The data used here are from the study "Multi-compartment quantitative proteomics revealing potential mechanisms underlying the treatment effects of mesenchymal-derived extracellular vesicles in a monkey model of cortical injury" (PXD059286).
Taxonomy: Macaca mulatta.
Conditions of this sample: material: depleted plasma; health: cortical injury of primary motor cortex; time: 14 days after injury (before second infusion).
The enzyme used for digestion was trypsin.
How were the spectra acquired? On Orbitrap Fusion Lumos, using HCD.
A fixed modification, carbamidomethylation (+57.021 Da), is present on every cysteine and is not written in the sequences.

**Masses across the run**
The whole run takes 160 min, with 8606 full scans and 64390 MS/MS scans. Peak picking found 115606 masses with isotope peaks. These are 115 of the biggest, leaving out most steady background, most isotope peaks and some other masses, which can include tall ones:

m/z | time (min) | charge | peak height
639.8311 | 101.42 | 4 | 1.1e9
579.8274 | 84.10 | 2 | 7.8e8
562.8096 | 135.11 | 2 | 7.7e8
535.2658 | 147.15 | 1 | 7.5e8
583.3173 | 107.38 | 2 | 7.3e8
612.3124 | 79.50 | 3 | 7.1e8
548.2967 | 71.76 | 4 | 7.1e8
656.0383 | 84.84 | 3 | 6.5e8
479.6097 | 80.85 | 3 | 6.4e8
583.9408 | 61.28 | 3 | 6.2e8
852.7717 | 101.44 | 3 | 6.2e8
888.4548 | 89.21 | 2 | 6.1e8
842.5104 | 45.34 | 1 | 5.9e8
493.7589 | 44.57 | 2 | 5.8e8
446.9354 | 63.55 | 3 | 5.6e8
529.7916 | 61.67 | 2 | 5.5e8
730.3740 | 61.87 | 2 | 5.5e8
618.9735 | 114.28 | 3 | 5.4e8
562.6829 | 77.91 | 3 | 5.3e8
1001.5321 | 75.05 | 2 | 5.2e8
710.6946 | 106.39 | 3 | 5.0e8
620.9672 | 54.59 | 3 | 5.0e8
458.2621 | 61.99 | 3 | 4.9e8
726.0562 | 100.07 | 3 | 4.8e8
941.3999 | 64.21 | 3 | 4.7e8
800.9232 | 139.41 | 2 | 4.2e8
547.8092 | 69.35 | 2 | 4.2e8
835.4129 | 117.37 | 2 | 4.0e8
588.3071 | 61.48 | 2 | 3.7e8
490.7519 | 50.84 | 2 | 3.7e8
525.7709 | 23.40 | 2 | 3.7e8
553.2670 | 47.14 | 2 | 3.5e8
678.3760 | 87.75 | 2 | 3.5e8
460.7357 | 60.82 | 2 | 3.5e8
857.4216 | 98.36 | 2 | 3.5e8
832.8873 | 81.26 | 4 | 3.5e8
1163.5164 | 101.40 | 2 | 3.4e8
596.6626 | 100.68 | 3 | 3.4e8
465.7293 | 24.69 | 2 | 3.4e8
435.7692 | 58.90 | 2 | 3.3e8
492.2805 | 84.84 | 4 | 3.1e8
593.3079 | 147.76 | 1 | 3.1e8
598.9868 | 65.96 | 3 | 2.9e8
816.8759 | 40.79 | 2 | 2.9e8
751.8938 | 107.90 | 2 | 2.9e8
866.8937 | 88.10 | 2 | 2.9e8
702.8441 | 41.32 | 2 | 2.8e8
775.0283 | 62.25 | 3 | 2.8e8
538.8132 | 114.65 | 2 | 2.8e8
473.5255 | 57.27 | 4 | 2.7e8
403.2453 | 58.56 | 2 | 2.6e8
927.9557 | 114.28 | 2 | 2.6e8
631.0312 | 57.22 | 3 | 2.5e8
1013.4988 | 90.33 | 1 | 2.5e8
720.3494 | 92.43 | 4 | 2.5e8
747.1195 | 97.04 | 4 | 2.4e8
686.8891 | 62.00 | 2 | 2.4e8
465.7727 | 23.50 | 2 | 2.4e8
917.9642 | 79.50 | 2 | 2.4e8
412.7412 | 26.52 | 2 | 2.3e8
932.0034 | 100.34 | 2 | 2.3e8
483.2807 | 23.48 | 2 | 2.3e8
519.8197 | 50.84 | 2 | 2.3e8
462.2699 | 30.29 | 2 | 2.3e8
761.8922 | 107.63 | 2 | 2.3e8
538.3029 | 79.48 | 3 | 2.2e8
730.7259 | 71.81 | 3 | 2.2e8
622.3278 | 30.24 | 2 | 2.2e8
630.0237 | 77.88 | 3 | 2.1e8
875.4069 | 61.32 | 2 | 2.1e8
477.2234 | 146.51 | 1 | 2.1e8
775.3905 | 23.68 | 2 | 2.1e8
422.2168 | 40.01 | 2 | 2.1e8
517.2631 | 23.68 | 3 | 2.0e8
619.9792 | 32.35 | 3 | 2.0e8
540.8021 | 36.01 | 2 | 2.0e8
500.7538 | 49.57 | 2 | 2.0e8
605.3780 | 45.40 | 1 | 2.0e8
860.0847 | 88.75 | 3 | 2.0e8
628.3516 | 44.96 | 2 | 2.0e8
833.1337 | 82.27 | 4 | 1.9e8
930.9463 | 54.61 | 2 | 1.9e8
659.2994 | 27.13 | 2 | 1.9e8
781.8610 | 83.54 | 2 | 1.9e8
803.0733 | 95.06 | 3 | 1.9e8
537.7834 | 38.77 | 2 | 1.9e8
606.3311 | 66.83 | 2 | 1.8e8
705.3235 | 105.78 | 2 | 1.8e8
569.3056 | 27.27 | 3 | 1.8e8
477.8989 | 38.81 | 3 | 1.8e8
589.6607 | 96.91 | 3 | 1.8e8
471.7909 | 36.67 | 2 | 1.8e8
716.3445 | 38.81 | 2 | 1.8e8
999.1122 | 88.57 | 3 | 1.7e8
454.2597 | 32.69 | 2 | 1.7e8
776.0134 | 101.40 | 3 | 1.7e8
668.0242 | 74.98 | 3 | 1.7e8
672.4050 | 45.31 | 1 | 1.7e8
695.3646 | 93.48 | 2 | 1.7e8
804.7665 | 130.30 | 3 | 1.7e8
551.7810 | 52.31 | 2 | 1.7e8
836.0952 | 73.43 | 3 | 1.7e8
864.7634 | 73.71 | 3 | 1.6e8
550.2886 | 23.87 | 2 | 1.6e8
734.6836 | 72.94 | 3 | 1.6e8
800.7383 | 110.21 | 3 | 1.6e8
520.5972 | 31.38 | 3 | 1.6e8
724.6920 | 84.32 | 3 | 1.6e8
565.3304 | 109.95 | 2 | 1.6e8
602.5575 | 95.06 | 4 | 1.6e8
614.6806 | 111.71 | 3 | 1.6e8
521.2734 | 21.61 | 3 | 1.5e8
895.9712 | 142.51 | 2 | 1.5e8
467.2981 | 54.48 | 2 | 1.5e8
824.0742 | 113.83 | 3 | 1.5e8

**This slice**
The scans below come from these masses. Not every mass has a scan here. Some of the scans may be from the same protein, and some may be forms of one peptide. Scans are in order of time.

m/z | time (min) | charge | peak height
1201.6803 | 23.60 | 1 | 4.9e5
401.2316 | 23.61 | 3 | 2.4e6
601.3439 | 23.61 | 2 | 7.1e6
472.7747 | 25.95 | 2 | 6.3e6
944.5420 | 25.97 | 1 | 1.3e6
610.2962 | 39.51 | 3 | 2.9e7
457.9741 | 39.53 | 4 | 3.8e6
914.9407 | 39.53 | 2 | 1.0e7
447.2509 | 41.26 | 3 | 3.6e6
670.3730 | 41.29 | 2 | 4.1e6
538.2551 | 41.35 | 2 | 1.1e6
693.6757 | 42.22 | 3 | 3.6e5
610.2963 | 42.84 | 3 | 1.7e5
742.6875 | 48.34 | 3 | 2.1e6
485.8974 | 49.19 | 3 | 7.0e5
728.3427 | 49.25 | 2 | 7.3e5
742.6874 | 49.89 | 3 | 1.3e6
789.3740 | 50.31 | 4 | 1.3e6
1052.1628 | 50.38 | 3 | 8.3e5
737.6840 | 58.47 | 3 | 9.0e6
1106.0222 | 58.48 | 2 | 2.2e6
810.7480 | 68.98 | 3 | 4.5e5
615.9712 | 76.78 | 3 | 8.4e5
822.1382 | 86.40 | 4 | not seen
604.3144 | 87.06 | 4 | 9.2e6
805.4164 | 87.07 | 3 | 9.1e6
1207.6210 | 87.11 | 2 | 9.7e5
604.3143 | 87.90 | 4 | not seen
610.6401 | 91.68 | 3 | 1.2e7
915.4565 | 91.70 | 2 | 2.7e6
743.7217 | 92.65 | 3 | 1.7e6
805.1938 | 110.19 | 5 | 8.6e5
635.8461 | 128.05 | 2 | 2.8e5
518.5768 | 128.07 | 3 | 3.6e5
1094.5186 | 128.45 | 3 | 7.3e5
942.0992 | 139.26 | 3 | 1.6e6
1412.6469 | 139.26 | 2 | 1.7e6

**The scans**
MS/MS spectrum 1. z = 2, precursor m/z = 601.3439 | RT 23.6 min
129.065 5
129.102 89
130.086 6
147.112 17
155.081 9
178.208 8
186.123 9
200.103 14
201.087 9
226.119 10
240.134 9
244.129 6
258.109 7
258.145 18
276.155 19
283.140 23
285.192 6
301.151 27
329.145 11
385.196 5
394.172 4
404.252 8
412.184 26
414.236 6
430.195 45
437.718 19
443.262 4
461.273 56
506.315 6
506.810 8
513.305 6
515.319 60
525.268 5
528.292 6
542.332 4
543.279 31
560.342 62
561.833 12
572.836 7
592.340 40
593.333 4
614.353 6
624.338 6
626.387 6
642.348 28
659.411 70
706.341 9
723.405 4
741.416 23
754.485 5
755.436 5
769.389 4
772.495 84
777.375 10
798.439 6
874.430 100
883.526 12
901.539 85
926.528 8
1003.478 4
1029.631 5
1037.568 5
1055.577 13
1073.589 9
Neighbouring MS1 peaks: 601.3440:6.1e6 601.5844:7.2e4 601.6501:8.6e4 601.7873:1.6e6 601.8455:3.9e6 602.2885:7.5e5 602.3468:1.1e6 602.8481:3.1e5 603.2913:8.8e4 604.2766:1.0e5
Leading candidate: GDKELVVGKEK - 99%
Source protein: Fibrinogen alpha chain (FGA, F6UZ60)
Annotation: 129.10 = y1-H2O, 901.54 = y8, 772.50 = y7, 659.41 = y6, 560.34 = y5, 515.32 = y9 2+, 461.27 = y4, 430.20 = b4, 592.34 = precursor-H2O 2+, 543.28 = b5, 642.35 = b6, 301.15 = b3, 412.18 = b4-H2O, 741.42 = b7, 283.14 = b3-H2O, 276.16 = y2, 258.15 = y2-H2O, 147.11 = y1, 1055.58 = b10, 883.53 = y8-H2O, 186.12 = internal GK, 404.25 = y3, 506.81 = y9-NH3 2+, 926.53 = b9, 572.84 = y10 2+, 506.32 = y9-H2O 2+, 528.29 = b10 2+, 244.13 = internal DK, 614.35 = a6, 624.34 = b6-H2O, 414.24 = internal VGKE, 130.09 = y1-NH3, 798.44 = b8, 285.19 = internal VGK, 1029.63 = y9, 1037.57 = b10-H2O, 525.27 = b5-H2O, 754.49 = y7-H2O, 443.26 = y4-H2O, 723.41 = b7-H2O, 542.33 = y5-H2O
Apparently also in the isolation window: AGAEPASEREVS (2+, m/z 601.79): 129.07 = b2, 200.10 = b3, 329.15 = b4, 706.34 = y6, 777.38 = y7, 874.43 = y8, 1003.48 = y9

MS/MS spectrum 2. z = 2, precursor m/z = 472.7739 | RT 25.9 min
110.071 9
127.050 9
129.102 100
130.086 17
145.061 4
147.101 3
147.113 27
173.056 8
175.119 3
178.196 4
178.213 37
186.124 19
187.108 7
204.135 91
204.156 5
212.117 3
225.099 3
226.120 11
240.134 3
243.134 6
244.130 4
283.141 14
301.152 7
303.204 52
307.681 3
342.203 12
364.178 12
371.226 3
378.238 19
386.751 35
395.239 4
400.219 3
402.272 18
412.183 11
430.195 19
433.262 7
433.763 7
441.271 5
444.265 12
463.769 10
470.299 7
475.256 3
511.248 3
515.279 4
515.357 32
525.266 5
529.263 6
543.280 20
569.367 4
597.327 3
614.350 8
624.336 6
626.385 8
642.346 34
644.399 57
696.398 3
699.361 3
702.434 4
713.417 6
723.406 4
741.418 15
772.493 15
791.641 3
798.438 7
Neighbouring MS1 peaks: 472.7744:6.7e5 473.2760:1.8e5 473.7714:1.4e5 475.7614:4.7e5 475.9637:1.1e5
Compared with scan 1, this peptide measures about 257.14 Da lighter. Shared peaks include that scan's b3, b4, b5, b6, b7, b8 and y1. Moved by the same mass: scan 1's y4 to 204.14 (y2 here), y5 to 303.20 (y3 here), y6 to 402.27 (y4 here), y7 to 515.36 (y5 here), y8 to 644.40 (y6 here).
Leading candidate: GDKELVVGK - 99%
Source protein: Fibrinogen alpha chain (FGA, F6UZ60)
Annotation: 129.10 = y1-H2O, 204.14 = y2, 644.40 = y6, 303.20 = y3, 386.75 = y7 2+, 642.35 = b6, 515.36 = y5, 147.11 = y1, 543.28 = b5, 378.24 = y7-NH3 2+, 186.12 = y2-H2O, 430.20 = b4, 402.27 = y4, 130.09 = y1-NH3, 741.42 = b7, 772.49 = y7, 283.14 = b3-H2O, 444.27 = y8 2+, 342.20 = internal ELV, 412.18 = b4-H2O, 463.77 = precursor-H2O 2+, 626.39 = y6-H2O, 173.06 = b2, 614.35 = a6, 301.15 = b3, 470.30 = internal KELV, 187.11 = y2-NH3, 798.44 = b8, 713.42 = a7, 624.34 = b6-H2O, 243.13 = internal EL, 525.27 = b5-H2O, 441.27 = internal ELVV, 244.13 = internal DK, 723.41 = b7-H2O, 145.06 = a2

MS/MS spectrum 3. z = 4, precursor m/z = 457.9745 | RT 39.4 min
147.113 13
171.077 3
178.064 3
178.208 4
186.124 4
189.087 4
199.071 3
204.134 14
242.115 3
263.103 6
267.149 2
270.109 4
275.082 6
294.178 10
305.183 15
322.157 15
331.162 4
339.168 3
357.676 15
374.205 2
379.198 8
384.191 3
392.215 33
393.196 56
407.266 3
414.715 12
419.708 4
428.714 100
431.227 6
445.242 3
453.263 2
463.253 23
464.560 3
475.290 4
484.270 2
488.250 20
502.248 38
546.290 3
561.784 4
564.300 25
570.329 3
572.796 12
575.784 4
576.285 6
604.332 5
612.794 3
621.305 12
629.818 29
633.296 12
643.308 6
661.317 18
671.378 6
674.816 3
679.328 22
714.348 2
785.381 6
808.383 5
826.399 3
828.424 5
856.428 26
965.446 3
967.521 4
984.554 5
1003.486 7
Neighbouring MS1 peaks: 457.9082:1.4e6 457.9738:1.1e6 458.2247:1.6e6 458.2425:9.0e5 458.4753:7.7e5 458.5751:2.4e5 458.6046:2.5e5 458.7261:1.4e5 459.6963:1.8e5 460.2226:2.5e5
Leading candidate: HRHPDAAAFFDTASTGK - 99%
Source protein: Fibrinogen alpha chain (FGA, F6UZ60)
Annotation: 428.71 = b8 2+, 393.20 = b7 2+, 502.25 = b9 2+, 392.22 = y4, 564.30 = y6, 463.25 = y5, 679.33 = y7, 661.32 = y7-H2O, 305.18 = y3, 322.16 = b5 2+, 357.68 = b6 2+, 204.13 = y2, 147.11 = y1, 633.30 = b11 2+, 1003.49 = b9, 263.10 = internal FD, 785.38 = b7, 431.23 = b3, 643.31 = b5, 808.38 = y8-H2O, 186.12 = y2-H2O, 189.09 = internal ST, 575.78 = b10 2+, 419.71 = b8-H2O 2+, 331.16 = y7-H2O 2+, 171.08 = internal ST-H2O, 546.29 = y6-H2O, 674.82 = b12-H2O 2+, 384.19 = b10 3+, 445.24 = y5-H2O, 826.40 = y8, 374.21 = y4-H2O, 714.35 = b6
Apparently also in the isolation window: INCQGKTYLFK (3+, m/z 457.91): 407.27 = y3, 570.33 = y4, 671.38 = y5, 984.55 = y8

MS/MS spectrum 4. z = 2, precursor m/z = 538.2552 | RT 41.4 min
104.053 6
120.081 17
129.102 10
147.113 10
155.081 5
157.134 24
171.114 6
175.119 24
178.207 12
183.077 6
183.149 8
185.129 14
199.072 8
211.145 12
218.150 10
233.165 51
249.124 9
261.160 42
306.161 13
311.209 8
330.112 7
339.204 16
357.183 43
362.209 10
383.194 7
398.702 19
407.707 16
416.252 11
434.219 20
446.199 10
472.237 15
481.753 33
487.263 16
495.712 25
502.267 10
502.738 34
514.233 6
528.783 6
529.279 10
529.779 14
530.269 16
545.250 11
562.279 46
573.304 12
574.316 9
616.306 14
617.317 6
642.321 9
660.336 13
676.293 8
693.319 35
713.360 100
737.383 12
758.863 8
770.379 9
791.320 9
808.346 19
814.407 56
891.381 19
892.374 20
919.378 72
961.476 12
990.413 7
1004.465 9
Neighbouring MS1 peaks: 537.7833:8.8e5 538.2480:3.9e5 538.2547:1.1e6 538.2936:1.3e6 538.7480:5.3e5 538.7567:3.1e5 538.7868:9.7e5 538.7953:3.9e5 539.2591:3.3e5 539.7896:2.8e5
Leading candidate: ALT[Dehydrated]DMQQMR - 90%
Source protein: Fibrinogen alpha chain (FGA, F6UZ60)
Annotation: 562.28 = y4, 693.32 = y5, 502.74 = y8 2+, 175.12 = y1, 157.13 = a2, 434.22 = y3, 808.35 = y6, 891.38 = y7, 185.13 = b2, 306.16 = y2, 545.25 = y4-NH3, 446.20 = y7 2+, 1004.47 = y8, 791.32 = y6-NH3, 676.29 = y5-NH3, 330.11 = internal T[Dehydrated]DM, 383.19 = b4, 514.23 = b5, 104.05 = M immonium

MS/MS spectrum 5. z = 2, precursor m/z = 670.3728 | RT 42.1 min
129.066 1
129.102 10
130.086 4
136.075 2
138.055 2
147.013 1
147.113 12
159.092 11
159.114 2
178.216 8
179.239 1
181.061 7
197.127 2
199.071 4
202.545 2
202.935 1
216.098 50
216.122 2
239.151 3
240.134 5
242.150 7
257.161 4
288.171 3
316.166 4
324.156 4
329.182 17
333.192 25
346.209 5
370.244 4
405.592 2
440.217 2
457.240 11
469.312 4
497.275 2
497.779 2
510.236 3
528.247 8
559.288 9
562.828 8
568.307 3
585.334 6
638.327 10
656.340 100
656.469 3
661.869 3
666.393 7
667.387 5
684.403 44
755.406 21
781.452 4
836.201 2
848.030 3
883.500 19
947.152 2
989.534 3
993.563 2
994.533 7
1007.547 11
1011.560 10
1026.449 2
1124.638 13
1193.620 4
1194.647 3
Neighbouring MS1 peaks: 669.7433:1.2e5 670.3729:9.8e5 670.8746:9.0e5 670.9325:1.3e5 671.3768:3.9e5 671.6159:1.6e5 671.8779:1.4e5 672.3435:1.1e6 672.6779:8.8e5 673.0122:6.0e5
Leading candidate: SQLQKVPPEWK - 99%
Source protein: Fibrinogen alpha chain (FGA, F6UZ60)
Annotation: 656.34 = y5, 216.10 = b2, 684.40 = b6, 333.19 = y2, 755.41 = y6, 883.50 = y7, 329.18 = b3, 1124.64 = y9, 147.11 = y1, 1007.55 = b9, 457.24 = b4, 159.09 = W immonium, 638.33 = y5-H2O, 1011.56 = y8, 129.10 = y1-H2O, 559.29 = y4, 562.83 = y9 2+, 666.39 = b6-H2O, 994.53 = y8-NH3, 242.15 = internal QL, 585.33 = b5, 257.16 = internal QK, 469.31 = internal LQKV, 1193.62 = b10, 130.09 = y1-NH3, 324.16 = internal PPE, 370.24 = internal LQK, 199.07 = b2-NH3, 781.45 = b7, 316.17 = y2-NH3, 510.24 = internal PPEW, 568.31 = b5-NH3, 989.53 = b9-H2O, 993.56 = y8-H2O, 497.78 = y8-H2O 2+ iso1, 497.28 = y8-H2O 2+, 440.22 = b4-NH3, 197.13 = internal VP

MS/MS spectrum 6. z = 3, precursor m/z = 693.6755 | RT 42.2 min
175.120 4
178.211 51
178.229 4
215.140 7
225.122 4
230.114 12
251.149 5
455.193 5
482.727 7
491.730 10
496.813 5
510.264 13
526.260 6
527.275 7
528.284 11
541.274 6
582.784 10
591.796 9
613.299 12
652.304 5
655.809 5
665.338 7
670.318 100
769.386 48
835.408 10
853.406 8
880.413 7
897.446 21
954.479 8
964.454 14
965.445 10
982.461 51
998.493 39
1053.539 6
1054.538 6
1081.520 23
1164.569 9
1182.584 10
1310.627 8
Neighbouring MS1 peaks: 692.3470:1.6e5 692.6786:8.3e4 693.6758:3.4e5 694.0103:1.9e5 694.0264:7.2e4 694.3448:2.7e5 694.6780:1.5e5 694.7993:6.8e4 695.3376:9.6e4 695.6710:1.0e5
Leading candidate: ELERPGGNEVTQVGSTSYR - 99%
Source protein: Fibrinogen alpha chain (FGA, F6UZ60)
Annotation: 670.32 = y6, 982.46 = b9, 769.39 = y7, 998.49 = y9, 1081.52 = b10, 897.45 = y8, 964.45 = b9-H2O, 510.26 = b4-H2O, 230.11 = internal TQ, 613.30 = y5, 528.28 = b4, 835.41 = b8-H2O, 1182.58 = b11, 582.78 = b11-H2O 2+, 491.73 = b9 2+, 965.45 = b9-NH3, 591.80 = b11 2+, 1164.57 = b11-H2O, 1310.63 = b12, 853.41 = b8, 880.41 = y8-NH3, 482.73 = b9-H2O 2+, 215.14 = a2, 665.34 = b6-NH3, 526.26 = y4, 1054.54 = a10 iso1, 1053.54 = a10, 541.27 = b10 2+, 455.19 = internal PGGNE, 652.30 = y6-H2O, 655.81 = b12 2+, 175.12 = y1, 225.12 = b2-H2O

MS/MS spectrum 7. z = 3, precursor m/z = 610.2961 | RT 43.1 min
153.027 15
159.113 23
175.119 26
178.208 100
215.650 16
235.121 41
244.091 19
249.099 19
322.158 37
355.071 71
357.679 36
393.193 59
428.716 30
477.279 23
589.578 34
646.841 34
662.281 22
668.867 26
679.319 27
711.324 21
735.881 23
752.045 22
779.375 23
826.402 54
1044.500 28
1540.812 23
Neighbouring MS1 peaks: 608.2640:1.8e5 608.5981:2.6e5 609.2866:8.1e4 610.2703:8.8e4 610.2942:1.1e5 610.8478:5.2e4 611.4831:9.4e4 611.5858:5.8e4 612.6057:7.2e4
Same neutral mass as scan 3, at another charge, but 4 min later. Recurring here: scan 3's b5 2+, b6 2+, b7 2+, b8 2+, y7 and y8.
Leading candidate: HRHPDAAAFFDTASTGK - 90%
Source protein: Fibrinogen alpha chain (FGA, F6UZ60)
Annotation: 393.19 = b7 2+, 826.40 = y8, 322.16 = b5 2+, 357.68 = b6 2+, 428.72 = b8 2+, 1044.50 = y10, 679.32 = y7

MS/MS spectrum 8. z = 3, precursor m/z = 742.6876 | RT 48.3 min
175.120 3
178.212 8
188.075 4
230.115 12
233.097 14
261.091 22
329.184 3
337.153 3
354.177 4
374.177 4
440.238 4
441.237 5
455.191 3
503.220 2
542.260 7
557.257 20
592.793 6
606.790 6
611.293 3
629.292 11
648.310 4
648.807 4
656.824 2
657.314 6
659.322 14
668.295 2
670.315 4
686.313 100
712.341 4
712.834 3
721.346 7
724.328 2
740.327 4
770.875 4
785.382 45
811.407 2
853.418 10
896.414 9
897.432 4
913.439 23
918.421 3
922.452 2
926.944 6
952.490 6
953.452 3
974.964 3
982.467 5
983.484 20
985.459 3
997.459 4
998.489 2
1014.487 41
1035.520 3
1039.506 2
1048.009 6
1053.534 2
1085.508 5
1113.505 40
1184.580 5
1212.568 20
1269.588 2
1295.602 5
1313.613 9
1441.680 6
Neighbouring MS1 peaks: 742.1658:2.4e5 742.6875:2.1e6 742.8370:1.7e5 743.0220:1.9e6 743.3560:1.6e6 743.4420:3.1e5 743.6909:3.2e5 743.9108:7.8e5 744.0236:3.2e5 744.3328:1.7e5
Leading candidate: no reliable match

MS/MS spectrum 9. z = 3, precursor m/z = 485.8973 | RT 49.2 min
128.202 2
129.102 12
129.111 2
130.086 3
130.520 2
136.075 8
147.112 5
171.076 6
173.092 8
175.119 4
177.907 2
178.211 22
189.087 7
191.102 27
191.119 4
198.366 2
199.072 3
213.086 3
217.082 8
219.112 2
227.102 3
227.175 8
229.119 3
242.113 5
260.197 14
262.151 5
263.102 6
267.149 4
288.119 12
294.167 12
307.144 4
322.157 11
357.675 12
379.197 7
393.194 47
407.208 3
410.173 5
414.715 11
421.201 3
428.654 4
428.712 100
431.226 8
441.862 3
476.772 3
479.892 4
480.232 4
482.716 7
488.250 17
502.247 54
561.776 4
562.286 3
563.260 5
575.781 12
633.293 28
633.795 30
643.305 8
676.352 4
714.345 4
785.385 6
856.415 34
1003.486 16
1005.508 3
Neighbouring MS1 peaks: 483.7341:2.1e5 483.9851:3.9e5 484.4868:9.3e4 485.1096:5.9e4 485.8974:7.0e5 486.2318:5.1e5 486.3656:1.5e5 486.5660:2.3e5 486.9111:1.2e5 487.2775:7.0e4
Relative to scan 7, the neutral mass is about 373.20 Da lighter. Recurring here: that scan's b5 2+, b6 2+, b7 2+ and b8 2+.
Leading candidate: HRHPDAAAFFDTA - 99%
Source protein: Fibrinogen alpha chain (FGA, F6UZ60)
Annotation: 428.71 = b8 2+, 502.25 = b9 2+, 393.19 = b7 2+, 856.42 = b8, 633.80 = b11 2+ iso1, 633.29 = b11 2+, 191.10 = y2, 1003.49 = b9, 288.12 = y3-H2O, 575.78 = b10 2+, 357.68 = b6 2+, 294.17 = b2, 322.16 = b5 2+, 173.09 = y2-H2O, 431.23 = b3, 643.31 = b5, 217.08 = internal DT, 189.09 = internal DT-CO, 785.39 = b7, 263.10 = internal FD, 410.17 = internal FFD, 191.12 = internal AF-CO, 714.35 = b6, 479.89 = precursor-H2O 3+, 213.09 = internal PD, 199.07 = internal DT-H2O, 219.11 = internal AF

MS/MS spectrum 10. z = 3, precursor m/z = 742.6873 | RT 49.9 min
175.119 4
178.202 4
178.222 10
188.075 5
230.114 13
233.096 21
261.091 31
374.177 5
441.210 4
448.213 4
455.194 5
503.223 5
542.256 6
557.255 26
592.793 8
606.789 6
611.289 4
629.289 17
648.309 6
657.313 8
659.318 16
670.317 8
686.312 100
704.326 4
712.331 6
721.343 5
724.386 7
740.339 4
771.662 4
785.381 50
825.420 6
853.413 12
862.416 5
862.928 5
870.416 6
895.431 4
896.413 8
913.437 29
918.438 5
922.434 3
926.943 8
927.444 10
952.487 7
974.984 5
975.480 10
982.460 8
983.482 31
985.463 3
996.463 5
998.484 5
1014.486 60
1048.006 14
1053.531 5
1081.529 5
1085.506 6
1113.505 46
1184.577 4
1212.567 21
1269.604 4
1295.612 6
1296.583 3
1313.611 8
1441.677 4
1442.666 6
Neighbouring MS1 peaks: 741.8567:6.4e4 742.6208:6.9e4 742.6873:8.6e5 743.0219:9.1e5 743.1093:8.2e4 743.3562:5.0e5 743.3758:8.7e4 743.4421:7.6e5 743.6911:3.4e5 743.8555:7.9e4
Leading candidate: no reliable match

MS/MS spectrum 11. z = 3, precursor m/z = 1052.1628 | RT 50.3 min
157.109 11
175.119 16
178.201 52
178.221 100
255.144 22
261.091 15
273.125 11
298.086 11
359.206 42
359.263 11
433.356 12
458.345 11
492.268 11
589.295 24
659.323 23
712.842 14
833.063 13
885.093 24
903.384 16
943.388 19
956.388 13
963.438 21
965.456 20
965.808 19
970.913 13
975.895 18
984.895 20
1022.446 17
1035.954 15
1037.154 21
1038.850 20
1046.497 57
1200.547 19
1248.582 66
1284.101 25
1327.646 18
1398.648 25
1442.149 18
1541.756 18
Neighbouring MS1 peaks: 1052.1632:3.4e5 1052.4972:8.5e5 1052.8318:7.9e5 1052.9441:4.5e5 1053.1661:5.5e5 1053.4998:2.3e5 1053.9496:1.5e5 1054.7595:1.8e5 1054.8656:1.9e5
Leading candidate: MELERPGGNEVTQVGSTSYRTGSETESPR - 90%
Source protein: Fibrinogen alpha chain (FGA, F6UZ60)
Annotation: 1248.58 = y24 2+, 1046.50 = precursor-NH3 3+, 359.21 = y3, 1398.65 = b26 2+, 589.30 = y5, 659.32 = b5, 255.14 = y2-NH3, 963.44 = y9, 1442.15 = b27 2+, 175.12 = y1, 261.09 = b2, 157.11 = y1-H2O

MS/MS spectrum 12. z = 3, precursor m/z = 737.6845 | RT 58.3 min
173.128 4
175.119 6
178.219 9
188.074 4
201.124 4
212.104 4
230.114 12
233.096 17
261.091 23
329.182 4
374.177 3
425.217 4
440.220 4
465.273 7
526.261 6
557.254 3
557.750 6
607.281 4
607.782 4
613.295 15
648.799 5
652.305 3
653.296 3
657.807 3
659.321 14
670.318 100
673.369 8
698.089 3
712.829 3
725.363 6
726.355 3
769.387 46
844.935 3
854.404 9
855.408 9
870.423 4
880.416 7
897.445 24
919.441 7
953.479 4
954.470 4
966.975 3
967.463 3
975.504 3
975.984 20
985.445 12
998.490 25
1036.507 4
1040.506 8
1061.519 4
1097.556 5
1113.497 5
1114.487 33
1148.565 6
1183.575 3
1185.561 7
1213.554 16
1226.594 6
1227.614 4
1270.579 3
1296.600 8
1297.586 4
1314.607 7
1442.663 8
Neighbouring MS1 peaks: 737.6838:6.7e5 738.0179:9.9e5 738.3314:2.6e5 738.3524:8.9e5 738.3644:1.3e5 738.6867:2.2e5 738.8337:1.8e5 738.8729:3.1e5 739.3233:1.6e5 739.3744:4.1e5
Compared with scan 6, the neutral mass is about 132.03 Da heavier. The peaks in common include that scan's y1, y4, y5, y6, y7, y8 and y9. Moved by the same mass, divided by the ion's charge: scan 6's b8 to 985.45 (b9 here), b9 to 1114.49 (b10 here), b9 2+ to 557.75 (b10 2+ here), b10 to 1213.55 (b11 here), b10 2+ to 607.28 (b11 2+ here).
Leading candidate: MELERPGGN[Deamidated]EVTQVGSTSYR - 98%
Source protein: Fibrinogen alpha chain (FGA, F6UZ60)
Annotation: 670.32 = y6, 769.39 = y7, 1114.49 = b10, 998.49 = y9, 897.45 = y8, 261.09 = b2, 975.98 = y18 2+, 233.10 = a2, 1213.55 = b11, 613.30 = y5, 659.32 = b5, 985.45 = b9, 230.11 = internal TQ, 1296.60 = b12-H2O, 1442.66 = b13, 1040.51 = y19 2+, 1314.61 = b12, 880.42 = y8-NH3, 919.44 = y17 2+, 1185.56 = a11, 526.26 = y4, 1226.59 = y11, 557.75 = b10 2+, 175.12 = y1, 1097.56 = y10, 648.80 = b12-H2O 2+, 201.12 = internal VT, 440.22 = y8-H2O 2+, 870.42 = b8, 212.10 = internal PGG, 425.22 = y3, 329.18 = internal VTQ, 1297.59 = b12-NH3, 173.13 = internal VT-CO, 607.78 = b11 2+ iso1, 607.28 = b11 2+, 712.83 = b13-H2O 2+, 967.46 = y18-NH3 2+, 652.31 = y6-H2O, 657.81 = b12 2+, 966.98 = y18-H2O 2+, 374.18 = b3, 653.30 = y6-NH3

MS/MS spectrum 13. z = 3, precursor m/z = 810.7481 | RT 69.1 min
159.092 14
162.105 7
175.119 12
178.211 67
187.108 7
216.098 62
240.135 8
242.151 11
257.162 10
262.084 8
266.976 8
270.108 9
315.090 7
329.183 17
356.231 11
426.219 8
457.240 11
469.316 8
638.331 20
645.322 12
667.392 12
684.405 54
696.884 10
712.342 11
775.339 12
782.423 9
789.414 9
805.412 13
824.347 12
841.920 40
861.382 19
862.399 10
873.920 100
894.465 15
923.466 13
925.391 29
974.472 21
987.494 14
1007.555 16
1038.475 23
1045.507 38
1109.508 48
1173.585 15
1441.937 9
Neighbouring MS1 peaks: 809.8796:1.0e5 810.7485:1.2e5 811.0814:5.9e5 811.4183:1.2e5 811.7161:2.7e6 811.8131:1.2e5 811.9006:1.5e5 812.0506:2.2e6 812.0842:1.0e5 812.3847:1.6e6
Compared with scan 5, this peptide measures about 1090.49 Da heavier. Recurring here: that scan's b2, b3, b4, b6 and b9.
Leading candidate: SQLQKVPPEWKALTDM[Oxidation]QQMR - 65% / SQLQKVPPEWKALTDMQQM[Oxidation]R - 35%
Too few site-determining ions to place the modification firmly.
Source protein: Fibrinogen alpha chain (FGA, F6UZ60)
Annotation for the first candidate: 873.92 = y14 2+, 216.10 = b2, 684.41 = b6, 1109.51 = y9, 841.92 = y14-CH4SO 2+, 1045.51 = y9-CH4SO, 925.39 = y7, 1038.48 = y8, 974.47 = y8-CH4SO, 638.33 = internal PPEWK, 329.18 = b3, 1007.56 = b9, 159.09 = W immonium, 987.49 = y16 2+, 923.47 = y15 2+, 824.35 = y6, 175.12 = y1, 457.24 = b4, 242.15 = internal QL, 712.34 = y11 2+, 356.23 = internal QKV, 696.88 = b12 2+, 257.16 = internal QK, 789.41 = precursor-CH4SO 3+, 469.32 = internal LQKV

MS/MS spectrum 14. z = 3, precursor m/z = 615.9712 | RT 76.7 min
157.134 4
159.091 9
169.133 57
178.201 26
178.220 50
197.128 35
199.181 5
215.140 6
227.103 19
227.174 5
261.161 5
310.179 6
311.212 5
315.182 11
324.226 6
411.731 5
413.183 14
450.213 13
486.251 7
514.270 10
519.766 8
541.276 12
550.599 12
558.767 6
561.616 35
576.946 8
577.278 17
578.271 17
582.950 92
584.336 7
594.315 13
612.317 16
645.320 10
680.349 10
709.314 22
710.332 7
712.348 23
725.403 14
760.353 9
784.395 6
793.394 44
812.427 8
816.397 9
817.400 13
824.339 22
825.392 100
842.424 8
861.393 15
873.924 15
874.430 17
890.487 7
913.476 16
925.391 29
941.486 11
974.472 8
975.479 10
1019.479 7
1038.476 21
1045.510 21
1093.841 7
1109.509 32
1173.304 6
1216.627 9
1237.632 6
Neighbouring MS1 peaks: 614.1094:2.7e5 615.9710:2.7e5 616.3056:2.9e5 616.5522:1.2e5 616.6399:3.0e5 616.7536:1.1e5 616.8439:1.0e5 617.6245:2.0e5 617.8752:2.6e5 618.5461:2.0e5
Leading candidate: VPPEWKALTDMQQM[Oxidation]R - 99%
Source protein: Fibrinogen alpha chain (FGA, F6UZ60)
Annotation: 825.39 = y13 2+, 582.95 = y14 3+, 169.13 = a2, 793.39 = y13-CH4SO 2+, 197.13 = b2, 1109.51 = y9, 925.39 = y7, 712.35 = y11 2+, 824.34 = y6, 709.31 = y5, 1045.51 = y9-CH4SO, 1038.48 = y8, 578.27 = y4, 874.43 = y14 2+ iso1, 612.32 = internal PEWKA, 861.39 = y7-CH4SO, 873.92 = y14 2+, 413.18 = internal PEW, 725.40 = internal PEWKAL, 450.21 = y3, 550.60 = y13 3+, 541.28 = internal PEWK, 680.35 = y11-CH4SO 2+, 975.48 = y8-CH4SO iso1, 514.27 = y4-CH4SO, 816.40 = y13-H2O 2+, 159.09 = W immonium, 974.47 = y8-CH4SO

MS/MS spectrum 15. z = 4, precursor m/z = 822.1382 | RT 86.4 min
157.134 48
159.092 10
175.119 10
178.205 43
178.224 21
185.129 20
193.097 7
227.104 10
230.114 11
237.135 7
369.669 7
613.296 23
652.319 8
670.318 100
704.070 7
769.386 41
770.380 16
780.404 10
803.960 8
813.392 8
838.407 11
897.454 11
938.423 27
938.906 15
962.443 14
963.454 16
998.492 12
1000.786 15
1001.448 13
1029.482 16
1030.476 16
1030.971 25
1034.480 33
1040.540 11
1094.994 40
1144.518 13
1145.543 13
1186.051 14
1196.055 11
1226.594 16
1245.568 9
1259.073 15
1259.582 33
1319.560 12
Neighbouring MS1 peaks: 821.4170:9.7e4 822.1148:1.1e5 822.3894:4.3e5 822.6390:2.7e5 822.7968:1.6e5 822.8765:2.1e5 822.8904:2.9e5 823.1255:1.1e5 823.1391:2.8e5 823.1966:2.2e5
Compared with scan 12, this peptide measures about 1074.49 Da heavier. Recurring here: scan 12's y1, y5, y6, y7, y8, y9 and y11. Moved by the same mass, divided by the ion's charge: scan 12's b10 2+ to 1094.99 (b19 2+ here), b11 2+ to 1144.52 (b20 2+ here).
Leading candidate: ALTDMQQMRMELERPGGN[Deamidated]EVTQVGSTSYR - 65% / ALTDMQ[Deamidated]QMRMELERPGGNEVTQVGSTSYR - 10% / ALTDMQQ[Deamidated]MRMELERPGGNEVTQVGSTSYR - 10%
Too few site-determining ions to place the modification firmly.
Source protein: Fibrinogen alpha chain (FGA, F6UZ60)
Annotation for the first candidate: 670.32 = y6, 157.13 = a2, 769.39 = y7, 1094.99 = b19 2+, 1259.58 = b22 2+ iso1, 1034.48 = y27 3+, 1030.97 = b18 2+ iso1, 613.30 = y5, 185.13 = b2, 1226.59 = y11, 1030.48 = b18 2+, 1000.79 = y26 3+, 1259.07 = b22 2+, 1186.05 = b21-H2O 2+, 962.44 = y25 3+, 1144.52 = b20 2+, 998.49 = y9, 230.11 = internal TQ, 897.45 = y8, 175.12 = y1

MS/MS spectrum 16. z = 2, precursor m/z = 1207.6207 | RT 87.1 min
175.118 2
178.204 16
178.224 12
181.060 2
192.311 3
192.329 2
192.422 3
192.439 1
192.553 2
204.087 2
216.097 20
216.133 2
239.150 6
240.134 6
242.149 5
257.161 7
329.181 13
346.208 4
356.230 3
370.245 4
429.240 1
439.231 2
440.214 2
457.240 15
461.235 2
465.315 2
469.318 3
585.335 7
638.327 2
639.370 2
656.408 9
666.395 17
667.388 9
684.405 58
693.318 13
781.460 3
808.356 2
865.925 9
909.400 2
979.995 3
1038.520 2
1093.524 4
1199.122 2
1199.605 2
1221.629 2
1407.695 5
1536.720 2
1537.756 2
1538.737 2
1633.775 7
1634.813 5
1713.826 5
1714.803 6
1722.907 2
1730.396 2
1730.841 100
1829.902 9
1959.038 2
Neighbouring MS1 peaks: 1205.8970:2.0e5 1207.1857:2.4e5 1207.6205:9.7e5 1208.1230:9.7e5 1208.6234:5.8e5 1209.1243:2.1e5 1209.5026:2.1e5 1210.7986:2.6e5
Relative to scan 5, the neutral mass is about 1074.50 Da heavier. Shared peaks include scan 5's b2, b3, b4, b5, b6 and b7. Shifted by that mass: that scan's y1 to 1221.63 (y10 here), y2 to 1407.70 (y11 here), y4 to 1633.78 (y13 here), y5 to 1730.84 (y14 here), y6 to 1829.90 (y15 here).
Leading candidate: SQLQKVPPEWKALTDMQQMR - 99%
Source protein: Fibrinogen alpha chain (FGA, F6UZ60)
Annotation: 1730.84 = y14, 684.41 = b6, 216.10 = b2, 666.40 = b6-H2O, 457.24 = b4, 693.32 = y5, 329.18 = b3, 865.93 = y14 2+, 1829.90 = y15, 656.41 = a6, 667.39 = b6-NH3, 585.34 = b5, 257.16 = internal QK, 1633.78 = y13, 242.15 = internal QL, 1713.83 = y14-NH3, 1407.70 = y11, 370.25 = internal LQK, 1093.52 = y9, 781.46 = b7, 356.23 = internal QKV, 909.40 = y7, 440.21 = b4-NH3, 1536.72 = y12, 1221.63 = y10, 175.12 = y1, 638.33 = internal PPEWK, 1199.12 = precursor-NH3 2+, 808.36 = y6, 439.23 = b4-H2O

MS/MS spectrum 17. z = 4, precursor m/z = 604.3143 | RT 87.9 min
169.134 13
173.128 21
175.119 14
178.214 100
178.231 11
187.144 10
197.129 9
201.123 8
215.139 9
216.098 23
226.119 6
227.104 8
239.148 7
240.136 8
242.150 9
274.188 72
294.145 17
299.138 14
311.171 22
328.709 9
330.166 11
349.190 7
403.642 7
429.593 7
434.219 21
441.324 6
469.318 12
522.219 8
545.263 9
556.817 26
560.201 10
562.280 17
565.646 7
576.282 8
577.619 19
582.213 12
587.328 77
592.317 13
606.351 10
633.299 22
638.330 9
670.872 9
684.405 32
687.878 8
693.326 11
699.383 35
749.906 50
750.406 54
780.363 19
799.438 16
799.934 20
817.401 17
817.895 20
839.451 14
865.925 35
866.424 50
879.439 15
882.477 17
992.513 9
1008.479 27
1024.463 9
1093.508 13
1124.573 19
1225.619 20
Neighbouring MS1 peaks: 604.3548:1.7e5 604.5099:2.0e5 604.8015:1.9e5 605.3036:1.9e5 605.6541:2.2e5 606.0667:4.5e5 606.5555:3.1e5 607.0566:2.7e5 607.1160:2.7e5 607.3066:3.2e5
Same neutral mass as scan 16, at another charge. Shared peaks include that scan's b2, b6, y1, y5, y9 and y14 2+.
Leading candidate: SQLQKVPPEWKALTDMQQMR - 90%
Source protein: Fibrinogen alpha chain (FGA, F6UZ60)
Annotation: 866.42 = y14 2+ iso1, 865.93 = y14 2+, 684.41 = b6, 216.10 = b2, 311.17 = b3-H2O, 434.22 = y3, 577.62 = y14 3+, 817.40 = y13 2+, 562.28 = y4, 175.12 = y1, 1093.51 = y9, 693.33 = y5, 545.26 = y13 3+, 687.88 = b12-H2O 2+

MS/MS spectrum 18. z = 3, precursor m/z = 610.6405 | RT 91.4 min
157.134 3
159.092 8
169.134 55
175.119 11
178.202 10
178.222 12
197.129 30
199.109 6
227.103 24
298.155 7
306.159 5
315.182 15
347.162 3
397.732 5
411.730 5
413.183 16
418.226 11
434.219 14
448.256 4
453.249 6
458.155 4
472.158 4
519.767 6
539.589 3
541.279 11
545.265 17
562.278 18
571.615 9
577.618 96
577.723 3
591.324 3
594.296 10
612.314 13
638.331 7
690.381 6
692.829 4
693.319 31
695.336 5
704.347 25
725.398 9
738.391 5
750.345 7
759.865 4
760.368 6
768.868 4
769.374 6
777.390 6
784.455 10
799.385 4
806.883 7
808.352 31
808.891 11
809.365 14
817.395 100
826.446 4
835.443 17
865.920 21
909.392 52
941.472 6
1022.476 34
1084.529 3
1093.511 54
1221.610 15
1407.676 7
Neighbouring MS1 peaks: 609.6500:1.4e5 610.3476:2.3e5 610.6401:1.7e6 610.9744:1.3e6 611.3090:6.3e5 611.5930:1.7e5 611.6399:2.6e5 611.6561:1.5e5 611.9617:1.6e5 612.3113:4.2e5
Relative to scan 14, this peptide measures about 15.99 Da lighter. Shared peaks include that scan's b2. Moved by the same mass: that scan's y3 to 434.22, y4 to 562.28, y5 to 693.32, y6 to 808.35, y7 to 909.39.
Leading candidate: VPPEWKALTDMQQMR - 99%
Source protein: Fibrinogen alpha chain (FGA, F6UZ60)
Annotation: 817.40 = y13 2+, 577.62 = y14 3+, 169.13 = a2, 1093.51 = y9, 909.39 = y7, 1022.48 = y8, 808.35 = y6, 693.32 = y5, 197.13 = b2, 704.35 = y11 2+, 227.10 = internal PE, 865.92 = y14 2+, 562.28 = y4, 545.27 = y13 3+, 413.18 = internal PEW, 1221.61 = y10, 315.18 = internal WK, 434.22 = y3, 612.31 = internal PEWKA, 541.28 = internal PEWK, 175.12 = y1, 725.40 = internal PEWKAL, 159.09 = W immonium, 1407.68 = y11, 638.33 = internal PPEWK, 769.37 = y12 2+ iso1, 760.37 = y12-H2O 2+ iso1, 199.11 = internal PE-CO, 306.16 = y2, 695.34 = y11-H2O 2+, 768.87 = y12 2+, 759.87 = y12-H2O 2+, 347.16 = y5 2+

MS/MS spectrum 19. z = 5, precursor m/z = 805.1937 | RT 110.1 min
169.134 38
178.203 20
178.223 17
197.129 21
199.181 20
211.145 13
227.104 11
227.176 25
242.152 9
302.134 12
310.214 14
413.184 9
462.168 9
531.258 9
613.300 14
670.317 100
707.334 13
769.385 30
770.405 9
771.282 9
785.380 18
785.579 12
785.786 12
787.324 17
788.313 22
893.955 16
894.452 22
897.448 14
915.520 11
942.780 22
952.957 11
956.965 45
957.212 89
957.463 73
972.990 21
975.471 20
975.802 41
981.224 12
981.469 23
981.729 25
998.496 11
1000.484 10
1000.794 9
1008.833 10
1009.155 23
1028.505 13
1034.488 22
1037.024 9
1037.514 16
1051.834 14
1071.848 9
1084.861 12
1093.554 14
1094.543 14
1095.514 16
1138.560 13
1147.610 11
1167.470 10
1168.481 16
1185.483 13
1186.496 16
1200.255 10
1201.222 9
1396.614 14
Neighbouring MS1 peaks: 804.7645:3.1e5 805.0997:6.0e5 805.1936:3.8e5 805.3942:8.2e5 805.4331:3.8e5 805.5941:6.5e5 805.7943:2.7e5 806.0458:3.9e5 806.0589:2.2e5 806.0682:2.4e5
Leading candidate: VPPEWKALTDMQQMRMELERPGGNEVTQVGSTSYR with an M+1 precursor - 85%
Source protein: Fibrinogen alpha chain (FGA, F6UZ60)
Annotation: 670.32 = y6, 169.13 = a2, 769.39 = y7, 981.47 = y9-NH3, 894.45 = b23 3+, 197.13 = b2, 1095.51 = y29 3+, 613.30 = y5, 897.45 = y8, 1084.86 = b28 3+, 998.50 = y9, 1200.26 = y31 3+, 1071.85 = y28 3+, 413.18 = internal PEW

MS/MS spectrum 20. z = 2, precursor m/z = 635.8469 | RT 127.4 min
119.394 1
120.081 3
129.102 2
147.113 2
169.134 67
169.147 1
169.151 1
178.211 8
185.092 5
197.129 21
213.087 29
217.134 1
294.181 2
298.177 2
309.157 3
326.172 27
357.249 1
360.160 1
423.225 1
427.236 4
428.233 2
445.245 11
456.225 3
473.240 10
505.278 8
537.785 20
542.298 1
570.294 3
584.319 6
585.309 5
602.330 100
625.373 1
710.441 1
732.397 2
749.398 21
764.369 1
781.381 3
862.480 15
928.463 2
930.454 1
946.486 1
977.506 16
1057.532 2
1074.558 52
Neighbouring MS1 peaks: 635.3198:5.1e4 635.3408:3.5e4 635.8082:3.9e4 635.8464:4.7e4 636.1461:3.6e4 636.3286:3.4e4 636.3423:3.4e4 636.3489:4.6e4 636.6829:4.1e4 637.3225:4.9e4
Leading candidate: PVPDLFPPNFK - 99%
Source protein: Fibrinogen alpha chain (FGA, F6UZ60)
Annotation: 602.33 = y5, 169.13 = a2, 1074.56 = y9, 213.09 = internal PD, 326.17 = internal PDL, 197.13 = b2, 749.40 = y6, 537.79 = y9 2+, 977.51 = b9, 862.48 = y7, 473.24 = internal PDLF, 505.28 = y4, 185.09 = internal PD-CO, 585.31 = y5-NH3, 570.29 = internal PDLFP, 456.23 = internal FPPN, 309.16 = internal PPN, 120.08 = F immonium, 294.18 = b3, 147.11 = y1, 129.10 = y1-H2O, 1057.53 = y9-NH3

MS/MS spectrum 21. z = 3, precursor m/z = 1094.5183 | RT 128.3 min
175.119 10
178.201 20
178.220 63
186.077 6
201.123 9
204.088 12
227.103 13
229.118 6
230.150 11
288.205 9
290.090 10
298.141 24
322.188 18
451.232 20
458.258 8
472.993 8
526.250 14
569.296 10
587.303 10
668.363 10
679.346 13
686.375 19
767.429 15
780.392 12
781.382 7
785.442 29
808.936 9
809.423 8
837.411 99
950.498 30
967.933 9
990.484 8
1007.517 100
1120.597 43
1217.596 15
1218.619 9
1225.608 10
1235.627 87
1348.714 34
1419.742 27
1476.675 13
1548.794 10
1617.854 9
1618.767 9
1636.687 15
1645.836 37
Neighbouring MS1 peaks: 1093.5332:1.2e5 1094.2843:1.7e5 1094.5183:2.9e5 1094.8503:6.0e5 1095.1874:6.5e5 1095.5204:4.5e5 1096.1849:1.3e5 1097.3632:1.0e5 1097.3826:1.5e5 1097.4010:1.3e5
Leading candidate: EVTKEVVTSEDGSDCPEAIDLGIGTLDEFR - 99%
Source protein: Fibrinogen alpha chain (FGA, F6UZ60)
Annotation: 1007.52 = y9, 837.41 = y7, 1235.63 = y11, 1120.60 = y10, 1645.84 = y15, 1348.71 = y12, 950.50 = y8, 785.44 = b7, 1419.74 = y13, 298.14 = internal PEA, 451.23 = y3, 686.38 = b6, 322.19 = y2, 1636.69 = b15, 767.43 = b7-H2O, 1217.60 = b11, 526.25 = internal PEAID, 227.10 = internal PE, 679.35 = y5, 1476.68 = b14, 780.39 = y6, 230.15 = internal TK, 569.30 = b5-H2O, 587.30 = b5, 175.12 = y1, 668.36 = b6-H2O, 1548.79 = y14, 201.12 = a2, 1218.62 = y11-NH3, 990.48 = y9-NH3, 458.26 = b4, 229.12 = b2

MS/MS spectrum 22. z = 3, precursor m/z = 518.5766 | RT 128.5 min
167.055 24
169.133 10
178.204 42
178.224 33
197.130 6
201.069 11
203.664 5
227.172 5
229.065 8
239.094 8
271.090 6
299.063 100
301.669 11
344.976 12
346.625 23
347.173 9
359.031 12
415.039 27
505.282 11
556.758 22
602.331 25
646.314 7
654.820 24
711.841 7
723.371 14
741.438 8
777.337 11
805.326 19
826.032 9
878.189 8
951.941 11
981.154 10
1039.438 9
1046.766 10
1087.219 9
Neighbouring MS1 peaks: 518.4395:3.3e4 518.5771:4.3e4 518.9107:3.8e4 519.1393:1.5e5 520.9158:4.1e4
Leading candidate: MNPVPDLFPPNFK, carrying a calcium ion in place of two protons (+37.947 Da) at an undetermined site - 90%
Source protein: Fibrinogen alpha chain (FGA, F6UZ60)
Annotation: 602.33 = y5, 654.82 = y11 2+, 556.76 = y9 2+, 805.33 = b7, 301.67 = y5 2+, 505.28 = y4, 229.07 = b2-NH3, 711.84 = y12 2+

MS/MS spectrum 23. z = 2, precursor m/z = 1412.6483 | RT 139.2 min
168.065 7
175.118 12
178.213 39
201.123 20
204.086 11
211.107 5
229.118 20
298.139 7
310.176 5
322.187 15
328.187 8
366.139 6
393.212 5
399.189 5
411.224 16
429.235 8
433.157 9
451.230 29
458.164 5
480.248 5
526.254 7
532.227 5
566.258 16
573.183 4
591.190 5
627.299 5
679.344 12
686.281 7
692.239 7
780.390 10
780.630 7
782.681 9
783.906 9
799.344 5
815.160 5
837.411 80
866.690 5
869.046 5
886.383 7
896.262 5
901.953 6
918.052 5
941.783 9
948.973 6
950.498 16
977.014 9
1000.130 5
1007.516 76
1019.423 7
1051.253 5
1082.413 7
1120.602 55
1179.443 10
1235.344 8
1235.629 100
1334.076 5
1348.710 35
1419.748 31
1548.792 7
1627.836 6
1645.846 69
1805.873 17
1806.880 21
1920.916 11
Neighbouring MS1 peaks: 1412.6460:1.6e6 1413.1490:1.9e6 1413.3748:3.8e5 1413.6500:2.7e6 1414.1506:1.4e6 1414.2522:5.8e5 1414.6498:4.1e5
Against scan 21, this peptide measures about 457.25 Da lighter. Shared peaks include scan 21's y8, y9, y10, y11, y12, y13, y14 and y15. Shifted by that mass: that scan's b7 to 328.19 (b3 here), b14 to 1019.42 (b10 here), b15 to 1179.44 (b11 here).
Leading candidate: EVVTSEDGSDCPEAIDLGIGTLDEFR - 99%
Source protein: Fibrinogen alpha chain (FGA, F6UZ60)
Annotation: 1235.63 = y11, 837.41 = y7, 1007.52 = y9, 1645.85 = y15, 1120.60 = y10, 1348.71 = y12, 1419.75 = y13, 451.23 = y3, 1806.88 = y16 iso1, 229.12 = b2, 201.12 = a2, 1805.87 = y16, 566.26 = y4, 411.22 = b4-H2O, 950.50 = y8, 322.19 = y2, 679.34 = y5, 175.12 = y1, 1920.92 = y17, 780.39 = y6, 1179.44 = b11, 433.16 = internal TSED, 429.24 = b4, 328.19 = b3, 886.38 = b9-H2O, 298.14 = internal PEA, 1548.79 = y14, 526.25 = internal PEAID, 1019.42 = b10, 1627.84 = y15-H2O, 310.18 = b3-H2O, 627.30 = b6-H2O, 211.11 = b2-H2O, 799.34 = b8-H2O

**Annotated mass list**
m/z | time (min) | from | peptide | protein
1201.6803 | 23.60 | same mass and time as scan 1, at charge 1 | GDKELVVGKEK | FGA
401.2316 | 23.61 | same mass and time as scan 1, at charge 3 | GDKELVVGKEK | FGA
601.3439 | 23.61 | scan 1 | GDKELVVGKEK | FGA
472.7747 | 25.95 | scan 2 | GDKELVVGK | FGA
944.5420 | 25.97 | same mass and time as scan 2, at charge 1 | GDKELVVGK | FGA
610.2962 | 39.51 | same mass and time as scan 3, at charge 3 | HRHPDAAAFFDTASTGK | FGA
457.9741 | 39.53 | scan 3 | HRHPDAAAFFDTASTGK | FGA
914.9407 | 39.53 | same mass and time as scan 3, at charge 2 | HRHPDAAAFFDTASTGK | FGA
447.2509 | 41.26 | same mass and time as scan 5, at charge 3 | SQLQKVPPEWK | FGA
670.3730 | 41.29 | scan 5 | SQLQKVPPEWK | FGA
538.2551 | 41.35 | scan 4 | ALT[Dehydrated]DMQQMR | FGA
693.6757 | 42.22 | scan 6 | ELERPGGNEVTQVGSTSYR | FGA
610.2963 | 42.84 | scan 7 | HRHPDAAAFFDTASTGK | FGA
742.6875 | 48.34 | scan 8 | no label | -
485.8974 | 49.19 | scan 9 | HRHPDAAAFFDTA | FGA
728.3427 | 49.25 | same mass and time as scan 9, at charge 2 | HRHPDAAAFFDTA | FGA
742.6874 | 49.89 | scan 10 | no label | -
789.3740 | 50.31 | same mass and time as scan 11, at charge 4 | MELERPGGNEVTQVGSTSYRTGSETESPR | FGA
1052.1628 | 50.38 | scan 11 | MELERPGGNEVTQVGSTSYRTGSETESPR | FGA
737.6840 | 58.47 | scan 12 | MELERPGGN[Deamidated]EVTQVGSTSYR | FGA
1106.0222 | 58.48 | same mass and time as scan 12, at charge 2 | MELERPGGN[Deamidated]EVTQVGSTSYR | FGA
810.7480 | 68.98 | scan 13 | SQLQKVPPEWKALTDM[Oxidation]QQMR (site uncertain) | FGA
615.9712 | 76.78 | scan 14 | VPPEWKALTDMQQM[Oxidation]R | FGA
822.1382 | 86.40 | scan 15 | ALTDMQQMRMELERPGGN[Deamidated]EVTQVGSTSYR (site uncertain) | FGA
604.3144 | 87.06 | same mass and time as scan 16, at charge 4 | SQLQKVPPEWKALTDMQQMR | FGA
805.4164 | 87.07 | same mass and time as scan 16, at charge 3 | SQLQKVPPEWKALTDMQQMR | FGA
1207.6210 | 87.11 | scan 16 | SQLQKVPPEWKALTDMQQMR | FGA
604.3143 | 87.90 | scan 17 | SQLQKVPPEWKALTDMQQMR | FGA
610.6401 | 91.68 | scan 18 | VPPEWKALTDMQQMR | FGA
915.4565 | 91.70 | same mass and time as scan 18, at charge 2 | VPPEWKALTDMQQMR | FGA
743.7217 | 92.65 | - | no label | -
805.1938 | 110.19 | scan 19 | VPPEWKALTDMQQMRMELERPGGNEVTQVGSTSYR with an M+1 precursor | FGA
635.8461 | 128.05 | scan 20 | PVPDLFPPNFK | FGA
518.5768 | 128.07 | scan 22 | MNPVPDLFPPNFK plus a calcium ion in place of two protons (+37.947 Da), site not determined | FGA
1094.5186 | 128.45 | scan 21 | EVTKEVVTSEDGSDCPEAIDLGIGTLDEFR | FGA
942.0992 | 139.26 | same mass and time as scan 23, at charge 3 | EVVTSEDGSDCPEAIDLGIGTLDEFR | FGA
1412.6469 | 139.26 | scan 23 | EVVTSEDGSDCPEAIDLGIGTLDEFR | FGA

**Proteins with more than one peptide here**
- Scans 1, 2, 3, 4, 5, 6, 7, 9, 11, 12, 13, 14, 15, 16, 17, 18, 19, 20, 21, 22 and 23: 17 peptides of Fibrinogen alpha chain (FGA, F6UZ60). These scans cover residues 253-314, 504-514 and 543-589 of its 928 residues.